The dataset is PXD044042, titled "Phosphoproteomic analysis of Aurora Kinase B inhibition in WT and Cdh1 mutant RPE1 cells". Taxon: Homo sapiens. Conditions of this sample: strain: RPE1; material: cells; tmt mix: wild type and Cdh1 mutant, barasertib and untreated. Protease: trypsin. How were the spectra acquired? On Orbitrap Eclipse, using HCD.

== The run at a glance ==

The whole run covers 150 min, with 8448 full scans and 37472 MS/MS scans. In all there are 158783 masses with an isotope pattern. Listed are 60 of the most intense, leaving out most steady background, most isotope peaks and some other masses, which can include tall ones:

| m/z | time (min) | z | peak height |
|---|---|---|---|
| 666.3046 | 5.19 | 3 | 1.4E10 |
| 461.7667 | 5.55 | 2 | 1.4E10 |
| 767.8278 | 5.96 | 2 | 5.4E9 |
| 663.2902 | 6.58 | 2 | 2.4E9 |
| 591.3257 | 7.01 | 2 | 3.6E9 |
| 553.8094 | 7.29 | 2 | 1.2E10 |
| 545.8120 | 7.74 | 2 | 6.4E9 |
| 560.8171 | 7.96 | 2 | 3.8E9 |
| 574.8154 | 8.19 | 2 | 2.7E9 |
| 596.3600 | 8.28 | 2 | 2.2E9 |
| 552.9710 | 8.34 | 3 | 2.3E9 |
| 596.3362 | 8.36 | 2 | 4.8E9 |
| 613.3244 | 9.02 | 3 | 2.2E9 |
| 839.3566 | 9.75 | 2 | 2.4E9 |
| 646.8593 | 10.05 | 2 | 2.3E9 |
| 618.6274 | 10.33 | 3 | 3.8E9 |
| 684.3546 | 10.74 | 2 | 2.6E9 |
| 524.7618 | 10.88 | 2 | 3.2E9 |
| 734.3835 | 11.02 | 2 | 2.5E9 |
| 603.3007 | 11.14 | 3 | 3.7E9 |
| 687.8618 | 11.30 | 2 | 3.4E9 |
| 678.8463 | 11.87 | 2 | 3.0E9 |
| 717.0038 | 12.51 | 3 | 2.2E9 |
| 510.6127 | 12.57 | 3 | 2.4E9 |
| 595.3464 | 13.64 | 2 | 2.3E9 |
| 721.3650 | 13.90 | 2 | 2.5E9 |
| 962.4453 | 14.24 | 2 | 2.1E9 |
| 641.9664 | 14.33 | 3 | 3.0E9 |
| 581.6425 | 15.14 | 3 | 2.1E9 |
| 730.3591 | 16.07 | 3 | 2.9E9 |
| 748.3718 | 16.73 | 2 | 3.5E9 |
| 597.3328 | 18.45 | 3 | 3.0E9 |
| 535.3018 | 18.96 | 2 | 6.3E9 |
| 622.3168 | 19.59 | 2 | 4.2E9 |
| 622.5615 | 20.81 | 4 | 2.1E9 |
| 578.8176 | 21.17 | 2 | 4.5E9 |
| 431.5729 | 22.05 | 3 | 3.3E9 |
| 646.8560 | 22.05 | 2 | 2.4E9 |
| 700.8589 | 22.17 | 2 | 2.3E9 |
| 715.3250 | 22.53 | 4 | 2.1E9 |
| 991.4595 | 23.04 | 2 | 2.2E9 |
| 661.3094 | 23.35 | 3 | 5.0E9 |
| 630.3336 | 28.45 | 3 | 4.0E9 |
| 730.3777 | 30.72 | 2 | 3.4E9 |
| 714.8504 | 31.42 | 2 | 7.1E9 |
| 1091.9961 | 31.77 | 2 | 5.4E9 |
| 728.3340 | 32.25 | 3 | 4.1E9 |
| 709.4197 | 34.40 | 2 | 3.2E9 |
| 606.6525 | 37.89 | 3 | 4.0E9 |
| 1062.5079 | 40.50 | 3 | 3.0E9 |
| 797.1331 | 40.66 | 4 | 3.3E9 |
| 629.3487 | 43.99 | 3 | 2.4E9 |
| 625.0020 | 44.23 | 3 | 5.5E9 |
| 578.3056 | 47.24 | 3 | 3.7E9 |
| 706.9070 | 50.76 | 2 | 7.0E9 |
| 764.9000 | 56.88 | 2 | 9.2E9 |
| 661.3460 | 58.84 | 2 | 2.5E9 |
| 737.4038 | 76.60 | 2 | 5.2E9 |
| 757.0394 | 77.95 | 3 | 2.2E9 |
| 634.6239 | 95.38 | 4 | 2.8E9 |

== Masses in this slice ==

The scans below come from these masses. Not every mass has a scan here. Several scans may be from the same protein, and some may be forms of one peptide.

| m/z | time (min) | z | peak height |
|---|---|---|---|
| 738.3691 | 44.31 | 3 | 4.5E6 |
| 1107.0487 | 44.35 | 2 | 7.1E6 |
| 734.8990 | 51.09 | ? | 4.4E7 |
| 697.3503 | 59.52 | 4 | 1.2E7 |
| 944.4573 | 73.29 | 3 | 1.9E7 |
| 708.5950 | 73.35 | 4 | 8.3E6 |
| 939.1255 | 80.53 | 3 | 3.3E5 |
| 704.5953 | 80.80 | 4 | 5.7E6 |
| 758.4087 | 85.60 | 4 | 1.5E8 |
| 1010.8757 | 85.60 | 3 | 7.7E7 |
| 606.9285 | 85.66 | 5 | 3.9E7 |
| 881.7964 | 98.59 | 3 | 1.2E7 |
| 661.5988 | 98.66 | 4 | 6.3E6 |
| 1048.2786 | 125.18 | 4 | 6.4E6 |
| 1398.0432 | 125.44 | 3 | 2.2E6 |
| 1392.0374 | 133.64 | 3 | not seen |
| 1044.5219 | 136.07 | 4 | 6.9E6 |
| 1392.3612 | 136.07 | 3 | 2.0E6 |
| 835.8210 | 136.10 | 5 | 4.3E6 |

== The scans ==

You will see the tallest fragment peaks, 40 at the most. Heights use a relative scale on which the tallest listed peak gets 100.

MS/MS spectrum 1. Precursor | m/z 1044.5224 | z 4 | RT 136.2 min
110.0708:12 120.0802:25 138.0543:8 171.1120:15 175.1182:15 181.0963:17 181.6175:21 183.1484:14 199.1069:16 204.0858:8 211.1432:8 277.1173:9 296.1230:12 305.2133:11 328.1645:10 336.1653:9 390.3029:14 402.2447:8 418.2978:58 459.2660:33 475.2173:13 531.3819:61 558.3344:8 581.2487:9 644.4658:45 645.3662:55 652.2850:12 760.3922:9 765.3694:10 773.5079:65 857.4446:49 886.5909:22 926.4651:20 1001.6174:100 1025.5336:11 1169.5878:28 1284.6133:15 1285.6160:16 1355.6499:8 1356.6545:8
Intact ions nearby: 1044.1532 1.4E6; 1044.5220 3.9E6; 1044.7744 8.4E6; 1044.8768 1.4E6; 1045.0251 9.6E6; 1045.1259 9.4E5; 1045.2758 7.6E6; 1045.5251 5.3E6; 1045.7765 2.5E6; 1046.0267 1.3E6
Sequences that fit:
- (+304.21)-LILELDPTFEPIPTHMNALGSQAN(+0.98)GSVS(+79.97)PDSVGGGLR	fairly high, 90%
Matched peaks:
ion	m/z
b6	1001.6174
b4	773.5079
b2	531.3819
b1	418.2978
y7	645.3662
y9	857.4446
b3	644.4658
y5	459.2660
y13-H3PO4	1169.5878
imm(F)	120.0802
b5	886.5909
y10-H3PO4	926.4651
int. PT-H2O	181.0963
int. PT	199.1069
y14-H3PO4 iso1	1285.6160
y14-H3PO4	1284.6133
y1	175.1182
int. LG	171.1120
int. PI-CO	183.1484
a1	390.3029
int. PTFE	475.2173
int. PTHMNA	652.2850
imm(H)	110.0708
y11-H3PO4	1025.5336
cleaved tag	305.2133
int. FE	277.1173
y8	760.3922
int. PTHMN	581.2487
int. PTH	336.1653
y6	558.3344
y15-H3PO4 iso1	1356.6545
y15-H3PO4	1355.6499
int. PI	211.1432
y4	402.2447

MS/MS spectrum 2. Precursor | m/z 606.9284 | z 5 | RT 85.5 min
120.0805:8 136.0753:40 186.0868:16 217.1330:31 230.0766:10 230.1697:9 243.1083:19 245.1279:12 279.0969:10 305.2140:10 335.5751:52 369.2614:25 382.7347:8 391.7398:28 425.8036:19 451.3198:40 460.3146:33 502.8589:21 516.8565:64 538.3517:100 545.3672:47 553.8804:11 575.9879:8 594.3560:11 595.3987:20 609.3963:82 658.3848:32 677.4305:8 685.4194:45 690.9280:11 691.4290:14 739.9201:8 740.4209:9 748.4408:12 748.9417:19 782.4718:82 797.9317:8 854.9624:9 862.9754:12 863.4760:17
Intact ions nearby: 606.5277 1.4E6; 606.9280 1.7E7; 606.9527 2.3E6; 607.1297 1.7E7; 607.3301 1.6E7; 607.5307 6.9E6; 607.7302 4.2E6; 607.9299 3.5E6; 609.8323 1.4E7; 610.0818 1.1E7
Sequences that fit:
- (+304.21)-K(+304.21)LS(+79.97)LGQYDNDAGGQLPFSK(+304.21)	high, 99%
Matched peaks:
ion	m/z
y2	538.3517
y4	782.4718
b6-H3PO4^2	609.3963
b4-H3PO4^2	516.8565
b5-H3PO4^2	545.3672
y3	685.4194
y1	451.3198
imm(Y)	136.0753
b3-H3PO4^2	460.3146
b6^2	658.3848
int. PF-CO	217.1330
y4^2	391.7398
b1^2	369.2614
b2^2	425.8036
b8-H3PO4^2 iso1	748.9417
int. GGQ	243.1083
b10-H3PO4^2 iso1	863.4760
int. GQ	186.0868
b7-H3PO4^2 iso1	691.4290
b10-H3PO4^2	862.9754
b8-H3PO4^2	748.4408
int. PF	245.1279
b5^2	594.3560
b7-H3PO4^2	690.9280
int. YD	279.0969
cleaved tag	305.2140
int. DN	230.0766
b7^2 iso1	740.4209
y4-H2O^2	382.7347
b7^2	739.9201
imm(F)	120.0805

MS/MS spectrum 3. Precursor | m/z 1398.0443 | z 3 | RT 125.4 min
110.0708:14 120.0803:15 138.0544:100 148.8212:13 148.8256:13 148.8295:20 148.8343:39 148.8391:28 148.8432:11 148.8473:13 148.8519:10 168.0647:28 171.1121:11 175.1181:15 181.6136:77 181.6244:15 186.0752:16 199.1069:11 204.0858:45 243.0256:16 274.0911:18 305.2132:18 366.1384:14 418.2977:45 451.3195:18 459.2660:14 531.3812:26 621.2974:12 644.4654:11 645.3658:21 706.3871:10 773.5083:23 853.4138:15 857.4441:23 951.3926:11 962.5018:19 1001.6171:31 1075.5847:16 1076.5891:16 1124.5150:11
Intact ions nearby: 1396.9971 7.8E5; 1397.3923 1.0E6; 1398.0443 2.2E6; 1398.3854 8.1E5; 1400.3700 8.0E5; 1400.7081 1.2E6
Sequences that fit:
- (+304.21)-LILELDPTFEPIPTHM(+15.99)NALGSQANGSVS(+79.97)PDSVGGGLR via the M+2 peak	low, 55%
- (+304.21)-LILELDPTFEPIPTHM(+15.99)NALGSQANGS(+79.97)VSPDSVGGGLR via the M+2 peak	very low, 10%
- (+304.21)-LILELDPT(+79.97)FEPIPTHM(+15.99)NALGSQANGSVSPDSVGGGLR via the M+2 peak	very low, 10%
- (+304.21)-LILELDPTFEPIPTHM(+15.99)NALGS(+79.97)QANGSVSPDSVGGGLR via the M+2 peak	very low, 5%
- something unlisted	very low, 20%
Matched peaks for the first candidate:
ion	m/z
b1	418.2977
b6	1001.6171
b2	531.3812
y9	857.4441
b4	773.5083
y7	645.3658
cleaved tag	305.2132
b16-H2O^2	1075.5847
y1	175.1181
imm(F)	120.0803
imm(H)	110.0708
y5	459.2660
b3	644.4654

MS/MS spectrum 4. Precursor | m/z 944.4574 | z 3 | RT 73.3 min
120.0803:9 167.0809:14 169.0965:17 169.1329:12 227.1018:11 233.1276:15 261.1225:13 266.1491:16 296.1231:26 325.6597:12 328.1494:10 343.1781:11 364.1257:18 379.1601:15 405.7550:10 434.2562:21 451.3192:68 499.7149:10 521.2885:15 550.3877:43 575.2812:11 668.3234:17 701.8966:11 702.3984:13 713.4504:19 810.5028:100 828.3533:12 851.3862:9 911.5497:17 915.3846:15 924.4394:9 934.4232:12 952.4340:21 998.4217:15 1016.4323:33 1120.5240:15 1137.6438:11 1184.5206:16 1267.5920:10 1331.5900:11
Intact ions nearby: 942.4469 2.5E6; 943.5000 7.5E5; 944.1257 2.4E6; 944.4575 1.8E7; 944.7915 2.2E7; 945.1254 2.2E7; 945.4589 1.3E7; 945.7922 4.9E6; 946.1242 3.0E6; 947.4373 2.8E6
Sequences that fit:
- (+304.21)-ESM(+15.99)C(+57.02)STPAFPVS(+79.97)PETPYVK(+304.21)	high, 99%
Matched peaks:
ion	m/z
y4	810.5028
y1	451.3192
y2	550.3877
b6	1016.4323
b6-CH4SO	952.4340
b1	434.2562
y3	713.4504
int. PVS(+79.97)	364.1257
y5	911.5497
b3	668.3234
int. PA	169.0965
b8	1184.5206
b6-H2O	998.4217
b2	521.2885
int. PY-CO	233.1276
b8-CH4SO	1120.5240
b5	915.3846
y10-H3PO4^2 iso1	702.3984
int. PY	261.1225
b4	828.3533
b9	1331.5900
int. PE	227.1018
y7	1137.6438
y10-H3PO4^2	701.8966
int. PET	328.1494
b9-CH4SO	1267.5920
y4^2	405.7550
b5-CH4SO	851.3862
imm(F)	120.0803

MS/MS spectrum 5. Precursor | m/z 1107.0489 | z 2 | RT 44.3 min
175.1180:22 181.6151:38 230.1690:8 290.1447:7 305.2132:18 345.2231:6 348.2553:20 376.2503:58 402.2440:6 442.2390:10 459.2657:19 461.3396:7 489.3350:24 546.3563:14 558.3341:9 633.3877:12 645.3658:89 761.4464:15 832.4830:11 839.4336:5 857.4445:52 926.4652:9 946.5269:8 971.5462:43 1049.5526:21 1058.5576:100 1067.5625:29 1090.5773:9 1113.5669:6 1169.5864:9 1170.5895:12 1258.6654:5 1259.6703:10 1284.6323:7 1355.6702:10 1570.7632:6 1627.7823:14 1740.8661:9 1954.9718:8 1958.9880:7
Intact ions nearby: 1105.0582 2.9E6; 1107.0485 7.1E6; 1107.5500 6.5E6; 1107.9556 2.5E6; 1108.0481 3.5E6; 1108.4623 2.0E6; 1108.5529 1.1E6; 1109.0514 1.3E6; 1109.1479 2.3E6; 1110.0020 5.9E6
Against scan 1, the neutral mass is about 1961.98 Da lighter. Shared peaks include scan 1's y1, y4, y5, y6, y7 and y9.
Sequences that fit:
- (+304.21)-ALGSQANGSVS(+79.97)PDSVGGGLR	high, 99%
Matched peaks:
ion	m/z
y7	645.3658
b1	376.2503
y9	857.4445
b2	489.3350
y1	175.1180
a1	348.2553
y5	459.2657
cleaved tag	305.2132
b5	761.4464
b3	546.3563
y13-H3PO4 iso1	1170.5895
b4	633.3877
b6	832.4830
y5-NH3	442.2390
y6	558.3341
y13-H3PO4	1169.5864
y10-H3PO4	926.4652
b9	1090.5773
b7	946.5269
a2	461.3396
y4	402.2440
y3	345.2231
b11-H3PO4	1258.6654
y9-H2O	839.4336

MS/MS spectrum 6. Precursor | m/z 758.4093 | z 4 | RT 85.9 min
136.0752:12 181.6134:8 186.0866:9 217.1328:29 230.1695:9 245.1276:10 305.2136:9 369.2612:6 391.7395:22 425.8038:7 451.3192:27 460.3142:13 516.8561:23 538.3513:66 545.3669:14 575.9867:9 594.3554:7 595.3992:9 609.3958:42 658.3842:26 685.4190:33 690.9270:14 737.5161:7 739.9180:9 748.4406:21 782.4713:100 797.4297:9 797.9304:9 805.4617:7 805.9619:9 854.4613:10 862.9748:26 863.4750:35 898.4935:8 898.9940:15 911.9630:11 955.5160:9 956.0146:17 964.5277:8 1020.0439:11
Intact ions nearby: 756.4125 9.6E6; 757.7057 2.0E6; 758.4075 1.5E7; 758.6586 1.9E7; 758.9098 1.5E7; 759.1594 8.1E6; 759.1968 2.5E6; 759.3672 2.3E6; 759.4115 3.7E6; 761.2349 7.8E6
The same neutral mass as scan 2, at another charge and at about the same time. The peaks in common include that scan's b5^2, b6^2, b7^2, y1, y2, y3, y4 and y4^2.
Sequences that fit:
- (+304.21)-K(+304.21)LS(+79.97)LGQYDNDAGGQLPFSK(+304.21)	high, 99%
Matched peaks:
ion	m/z
y4	782.4713
y2	538.3513
b6-H3PO4^2	609.3958
b10-H3PO4^2 iso1	863.4750
y3	685.4190
int. PF-CO	217.1328
y1	451.3192
b6^2	658.3842
b10-H3PO4^2	862.9748
b4-H3PO4^2	516.8561
y4^2	391.7395
b8-H3PO4^2	748.4406
b13-H3PO4^2 iso1	956.0146
b11-H3PO4^2 iso1	898.9940
b5-H3PO4^2	545.3669
b7-H3PO4^2	690.9270
b3-H3PO4^2	460.3142
imm(Y)	136.0752
b10^2	911.9630
int. PF	245.1276
b9-H3PO4^2 iso1	805.9619
b8^2 iso1	797.9304
b7^2	739.9180
int. GQ	186.0866
cleaved tag	305.2136
b13-H3PO4^2	955.5160
b8^2	797.4297
b11-H3PO4^2	898.4935
b5^2	594.3554
b1	737.5161
b2^2	425.8038
b9-H3PO4^2	805.4617
b1^2	369.2612

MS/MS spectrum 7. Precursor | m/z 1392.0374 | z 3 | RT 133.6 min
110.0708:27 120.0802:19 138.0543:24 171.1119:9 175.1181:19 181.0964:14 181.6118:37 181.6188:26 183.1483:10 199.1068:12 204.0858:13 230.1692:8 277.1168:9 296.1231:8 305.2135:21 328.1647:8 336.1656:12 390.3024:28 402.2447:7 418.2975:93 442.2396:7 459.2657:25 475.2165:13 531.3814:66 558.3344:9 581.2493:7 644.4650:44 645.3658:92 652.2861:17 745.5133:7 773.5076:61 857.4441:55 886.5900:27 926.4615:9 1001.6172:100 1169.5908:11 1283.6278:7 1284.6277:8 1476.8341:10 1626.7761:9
Compared with scan 1, the neutral mass is about 0.97 Da lighter. Recurring here: that scan's b5, b6, y1, y4, y5, y6, y7 and y9.
Sequences that fit:
- (+304.21)-LILELDPTFEPIPTHMNALGSQANGSVS(+79.97)PDSVGGGLR	fairly high, 85%
- something unlisted	very low, 15%
Matched peaks:
ion	m/z
b6	1001.6172
b1	418.2975
y7	645.3658
b2	531.3814
b4	773.5076
y9	857.4441
b3	644.4650
a1	390.3024
b5	886.5900
imm(H)	110.0708
y5	459.2657
cleaved tag	305.2135
imm(F)	120.0802
y1	175.1181
int. PTHMNA	652.2861
int. PT-H2O	181.0964
int. PTFE	475.2165
int. PTH	336.1656
int. PT	199.1068
y13-H3PO4	1169.5908
y18-H3PO4	1626.7761
int. LG	171.1119
y10-H3PO4	926.4615
y6	558.3344
int. FE	277.1168
y14-H3PO4 iso1	1284.6277
y4	402.2447
y14-H3PO4	1283.6278
int. PTHMN	581.2493
a4	745.5133
y5-NH3	442.2396

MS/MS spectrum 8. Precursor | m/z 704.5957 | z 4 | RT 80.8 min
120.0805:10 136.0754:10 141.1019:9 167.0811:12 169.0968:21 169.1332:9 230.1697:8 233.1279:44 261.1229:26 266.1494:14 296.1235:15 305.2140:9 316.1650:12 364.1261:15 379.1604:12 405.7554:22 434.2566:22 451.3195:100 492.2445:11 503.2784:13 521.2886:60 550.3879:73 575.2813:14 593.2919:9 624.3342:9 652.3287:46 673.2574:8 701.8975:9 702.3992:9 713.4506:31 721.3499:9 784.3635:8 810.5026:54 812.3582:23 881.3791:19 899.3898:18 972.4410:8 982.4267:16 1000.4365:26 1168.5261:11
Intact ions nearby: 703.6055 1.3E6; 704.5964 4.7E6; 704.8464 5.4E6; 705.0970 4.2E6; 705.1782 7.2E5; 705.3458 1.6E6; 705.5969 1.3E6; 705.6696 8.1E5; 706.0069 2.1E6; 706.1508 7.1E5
Against scan 4, this peptide measures about 16.00 Da lighter. Shared peaks include scan 4's b1, b2, y1, y2, y3, y4 and y4^2. Moved by the same mass: that scan's b3 to 652.3287, b4 to 812.3582, b5 to 899.3898, b6 to 1000.4365, b8 to 1168.5261.
Sequences that fit:
- (+304.21)-ESMC(+57.02)STPAFPVS(+79.97)PETPYVK(+304.21)	medium, 80%
- (+304.21)-ESMC(+57.02)STPAFPVSPET(+79.97)PYVK(+304.21)	very low, 20%
Matched peaks for the first candidate:
ion	m/z
y1	451.3195
y2	550.3879
b2	521.2886
y4	810.5026
b3	652.3287
int. PY-CO	233.1279
y3	713.4506
int. PY	261.1229
b6	1000.4365
b4	812.3582
y4^2	405.7554
b1	434.2566
int. PA	169.0968
b5-H2O	881.3791
b5	899.3898
b6-H2O	982.4267
int. PVS(+79.97)	364.1261
b2-H2O	503.2784
int. PAF	316.1650
b8	1168.5261
imm(Y)	136.0754
imm(F)	120.0805
y10-H3PO4^2 iso1	702.3992
a3	624.3342
y10-H3PO4^2	701.8975
int. PA-CO	141.1019
cleaved tag	305.2140
a4	784.3635
a6	972.4410

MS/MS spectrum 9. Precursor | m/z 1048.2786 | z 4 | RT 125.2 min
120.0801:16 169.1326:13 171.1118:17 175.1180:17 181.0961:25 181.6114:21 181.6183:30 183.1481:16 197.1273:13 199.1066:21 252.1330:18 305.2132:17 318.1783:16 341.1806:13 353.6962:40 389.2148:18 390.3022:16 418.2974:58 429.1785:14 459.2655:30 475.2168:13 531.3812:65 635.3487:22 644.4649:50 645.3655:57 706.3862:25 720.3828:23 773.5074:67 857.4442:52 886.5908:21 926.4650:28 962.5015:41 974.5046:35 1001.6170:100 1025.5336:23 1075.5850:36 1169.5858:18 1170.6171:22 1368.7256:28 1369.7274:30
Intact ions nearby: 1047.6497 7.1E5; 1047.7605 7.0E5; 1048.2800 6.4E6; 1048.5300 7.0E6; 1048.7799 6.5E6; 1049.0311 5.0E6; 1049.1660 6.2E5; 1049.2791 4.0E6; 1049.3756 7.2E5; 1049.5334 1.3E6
Relative to scan 7, this peptide measures about 15.99 Da heavier. Shared peaks include scan 7's b3, b4, b5, b6, y1, y5, y7 and y9.
Sequences that fit:
- (+304.21)-LILELDPTFEPIPTHM(+15.99)NALGSQANGSVS(+79.97)PDSVGGGLR	fairly high, 90%
Matched peaks:
ion	m/z
b6	1001.6170
b4	773.5074
b2	531.3812
b1	418.2974
y7	645.3655
y9	857.4442
b3	644.4649
b16-H2O^2	1075.5850
y5	459.2655
b22^2	1369.7274
y10-H3PO4	926.4650
int. PT-H2O	181.0961
y11-H3PO4	1025.5336
b5	886.5908
int. PT	199.1066
y13-H3PO4	1169.5858
int. LG	171.1118
cleaved tag	305.2132
y1	175.1180
imm(F)	120.0801
a1	390.3022
int. PTFE	475.2168

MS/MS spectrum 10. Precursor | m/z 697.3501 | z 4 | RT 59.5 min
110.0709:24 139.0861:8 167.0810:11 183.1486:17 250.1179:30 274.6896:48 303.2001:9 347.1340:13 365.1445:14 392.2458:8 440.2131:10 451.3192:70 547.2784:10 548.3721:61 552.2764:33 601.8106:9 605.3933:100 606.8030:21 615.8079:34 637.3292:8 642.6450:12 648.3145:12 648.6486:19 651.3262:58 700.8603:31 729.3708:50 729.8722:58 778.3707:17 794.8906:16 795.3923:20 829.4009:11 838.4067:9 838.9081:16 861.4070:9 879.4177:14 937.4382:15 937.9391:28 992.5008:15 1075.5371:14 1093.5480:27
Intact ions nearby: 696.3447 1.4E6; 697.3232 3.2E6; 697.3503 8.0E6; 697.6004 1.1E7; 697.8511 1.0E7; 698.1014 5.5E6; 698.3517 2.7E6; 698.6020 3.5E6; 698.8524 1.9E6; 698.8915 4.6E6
Sequences that fit:
- (+304.21)-SC(+57.02)PETLTHAVGMSES(+79.97)PIGPK(+304.21)	fairly high, 90%
- (+304.21)-SC(+57.02)PETLTHAVGMS(+79.97)ESPIGPK(+304.21)	very low, 5%
Matched peaks for the first candidate:
ion	m/z
y3	605.3933
y1	451.3192
y2	548.3721
b11^2 iso1	729.8722
b9^2	651.3262
b11^2	729.3708
y2^2	274.6896
b8^2	615.8079
b2	552.2764
b10^2	700.8603
b15-H3PO4^2 iso1	937.9391
b7	1093.5480
imm(H)	110.0709
b8-H2O^2	606.8030
b12^2 iso1	795.3923
b4	778.3707
b12^2	794.8906
y13-NH3^2	838.9081
b15-H3PO4^2	937.4382
b6	992.5008
b5	879.4177
b7-H2O	1075.5371
b13-H2O^2	829.4009
y7-H2O^2	547.2784
y3^2	303.2001
b5-H2O	861.4070
b13^2	838.4067
b1	392.2458

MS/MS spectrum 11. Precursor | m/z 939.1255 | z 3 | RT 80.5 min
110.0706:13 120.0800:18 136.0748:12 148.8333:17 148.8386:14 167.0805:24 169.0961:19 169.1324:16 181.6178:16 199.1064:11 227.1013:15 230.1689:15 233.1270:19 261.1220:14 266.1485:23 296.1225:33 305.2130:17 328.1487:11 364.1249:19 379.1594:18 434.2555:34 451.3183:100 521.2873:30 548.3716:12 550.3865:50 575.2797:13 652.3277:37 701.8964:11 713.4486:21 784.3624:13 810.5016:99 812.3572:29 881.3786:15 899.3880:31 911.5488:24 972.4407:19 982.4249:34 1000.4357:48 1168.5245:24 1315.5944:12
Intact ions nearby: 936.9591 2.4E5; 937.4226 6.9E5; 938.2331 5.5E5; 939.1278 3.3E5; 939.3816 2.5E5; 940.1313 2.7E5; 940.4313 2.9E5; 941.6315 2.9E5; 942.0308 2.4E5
Against scan 4, the neutral mass is about 16.00 Da lighter. The peaks in common include that scan's b1, b2, y1, y2, y3, y4 and y5. Shifted by that mass: that scan's b3 to 652.3277, b4 to 812.3572, b5 to 899.3880, b6 to 1000.4357, b8 to 1168.5245.
Sequences that fit:
- (+304.21)-ESMC(+57.02)STPAFPVS(+79.97)PETPYVK(+304.21)	high, 98%
Matched peaks:
ion	m/z
y1	451.3183
y4	810.5016
y2	550.3865
b6	1000.4357
b3	652.3277
b6-H2O	982.4249
b1	434.2555
b5	899.3880
b2	521.2873
b4	812.3572
b8	1168.5245
y5	911.5488
y3	713.4486
int. PVS(+79.97)	364.1249
int. PY-CO	233.1270
int. PA	169.0961
a6	972.4407
imm(F)	120.0800
cleaved tag	305.2130
b5-H2O	881.3786
int. PE	227.1013
int. PY	261.1220
a4	784.3624
imm(Y)	136.0748
b9	1315.5944
int. TP	199.1064
int. PET	328.1487
y10-H3PO4^2	701.8964

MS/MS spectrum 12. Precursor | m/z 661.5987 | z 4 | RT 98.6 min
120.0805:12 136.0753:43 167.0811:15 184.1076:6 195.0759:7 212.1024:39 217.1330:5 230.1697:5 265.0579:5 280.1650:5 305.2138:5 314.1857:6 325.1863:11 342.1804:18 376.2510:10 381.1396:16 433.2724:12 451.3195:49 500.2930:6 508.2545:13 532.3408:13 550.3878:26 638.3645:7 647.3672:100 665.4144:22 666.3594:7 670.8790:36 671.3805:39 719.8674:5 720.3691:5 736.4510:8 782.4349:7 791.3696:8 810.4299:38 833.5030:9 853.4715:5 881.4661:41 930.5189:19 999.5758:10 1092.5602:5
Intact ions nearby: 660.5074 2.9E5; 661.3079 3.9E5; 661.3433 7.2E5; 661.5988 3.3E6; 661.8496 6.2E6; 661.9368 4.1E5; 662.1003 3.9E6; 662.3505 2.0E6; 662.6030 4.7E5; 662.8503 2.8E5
Sequences that fit:
- (+304.21)-AGVDYAPNLPPFPS(+79.97)PADVK(+304.21)	high, 99%
Matched peaks:
ion	m/z
b4	647.3672
y1	451.3195
imm(Y)	136.0753
b6	881.4661
int. PN	212.1024
y10-H3PO4^2 iso1	671.3805
b5	810.4299
y10-H3PO4^2	670.8790
y2	550.3878
y3	665.4144
int. PPF	342.1804
b3	532.3408
imm(F)	120.0805
b2	433.2724
int. PNL	325.1863
b1	376.2510
y7-H3PO4	999.5758
y5	833.5030
y4	736.4510
a5	782.4349
int. PNLPPF	666.3594
y7-H3PO4^2	500.2930
int. PN-CO	184.1076
a6	853.4715
cleaved tag	305.2138
b8	1092.5602
y10^2 iso1	720.3691
int. PS(+79.97)	265.0579
y10^2	719.8674

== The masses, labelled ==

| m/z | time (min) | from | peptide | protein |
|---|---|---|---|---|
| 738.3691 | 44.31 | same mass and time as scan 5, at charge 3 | (+304.21)-ALGSQANGSVS(+79.97)PDSVGGGLR | TNS3 |
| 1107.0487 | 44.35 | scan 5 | (+304.21)-ALGSQANGSVS(+79.97)PDSVGGGLR | TNS3 |
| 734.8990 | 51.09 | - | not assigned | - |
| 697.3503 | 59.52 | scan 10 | (+304.21)-SC(+57.02)PETLTHAVGMSES(+79.97)PIGPK(+304.21) (site uncertain) | TNS3 |
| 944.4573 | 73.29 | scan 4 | (+304.21)-ESM(+15.99)C(+57.02)STPAFPVS(+79.97)PETPYVK(+304.21) | TNS3 |
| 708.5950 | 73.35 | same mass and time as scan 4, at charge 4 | (+304.21)-ESM(+15.99)C(+57.02)STPAFPVS(+79.97)PETPYVK(+304.21) | TNS3 |
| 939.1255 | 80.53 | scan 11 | (+304.21)-ESMC(+57.02)STPAFPVS(+79.97)PETPYVK(+304.21) | TNS3 |
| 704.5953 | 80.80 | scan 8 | (+304.21)-ESMC(+57.02)STPAFPVS(+79.97)PETPYVK(+304.21) (site uncertain) | TNS3 |
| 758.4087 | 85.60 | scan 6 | (+304.21)-K(+304.21)LS(+79.97)LGQYDNDAGGQLPFSK(+304.21) | TNS3 |
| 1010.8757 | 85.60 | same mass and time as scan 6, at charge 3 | (+304.21)-K(+304.21)LS(+79.97)LGQYDNDAGGQLPFSK(+304.21) | TNS3 |
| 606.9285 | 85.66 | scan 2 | (+304.21)-K(+304.21)LS(+79.97)LGQYDNDAGGQLPFSK(+304.21) | TNS3 |
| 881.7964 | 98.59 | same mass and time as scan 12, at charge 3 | (+304.21)-AGVDYAPNLPPFPS(+79.97)PADVK(+304.21) | TNS3 |
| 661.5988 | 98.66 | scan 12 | (+304.21)-AGVDYAPNLPPFPS(+79.97)PADVK(+304.21) | TNS3 |
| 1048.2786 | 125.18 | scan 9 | (+304.21)-LILELDPTFEPIPTHM(+15.99)NALGSQANGSVS(+79.97)PDSVGGGLR | TNS3 |
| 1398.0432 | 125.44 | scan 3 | (+304.21)-LILELDPTFEPIPTHM(+15.99)NALGSQANGSVS(+79.97)PDSVGGGLR via the M+2 peak (site uncertain) | TNS3 |
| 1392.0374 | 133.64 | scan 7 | (+304.21)-LILELDPTFEPIPTHMNALGSQANGSVS(+79.97)PDSVGGGLR | TNS3 |
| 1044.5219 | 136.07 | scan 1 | (+304.21)-LILELDPTFEPIPTHMNALGSQAN(+0.98)GSVS(+79.97)PDSVGGGLR | TNS3 |
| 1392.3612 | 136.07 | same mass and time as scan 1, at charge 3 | (+304.21)-LILELDPTFEPIPTHMNALGSQAN(+0.98)GSVS(+79.97)PDSVGGGLR | TNS3 |
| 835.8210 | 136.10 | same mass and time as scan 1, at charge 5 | (+304.21)-LILELDPTFEPIPTHMNALGSQAN(+0.98)GSVS(+79.97)PDSVGGGLR | TNS3 |

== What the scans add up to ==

- Scans 1, 2, 3, 4, 5, 6, 7, 8, 9, 10, 11 and 12: 6 peptides of Tensin-3 (TNS3, Q68CZ2). These scans cover residues 705-741, 774-792, 798-816, 839-857 and 887-906 of its 1445 residues.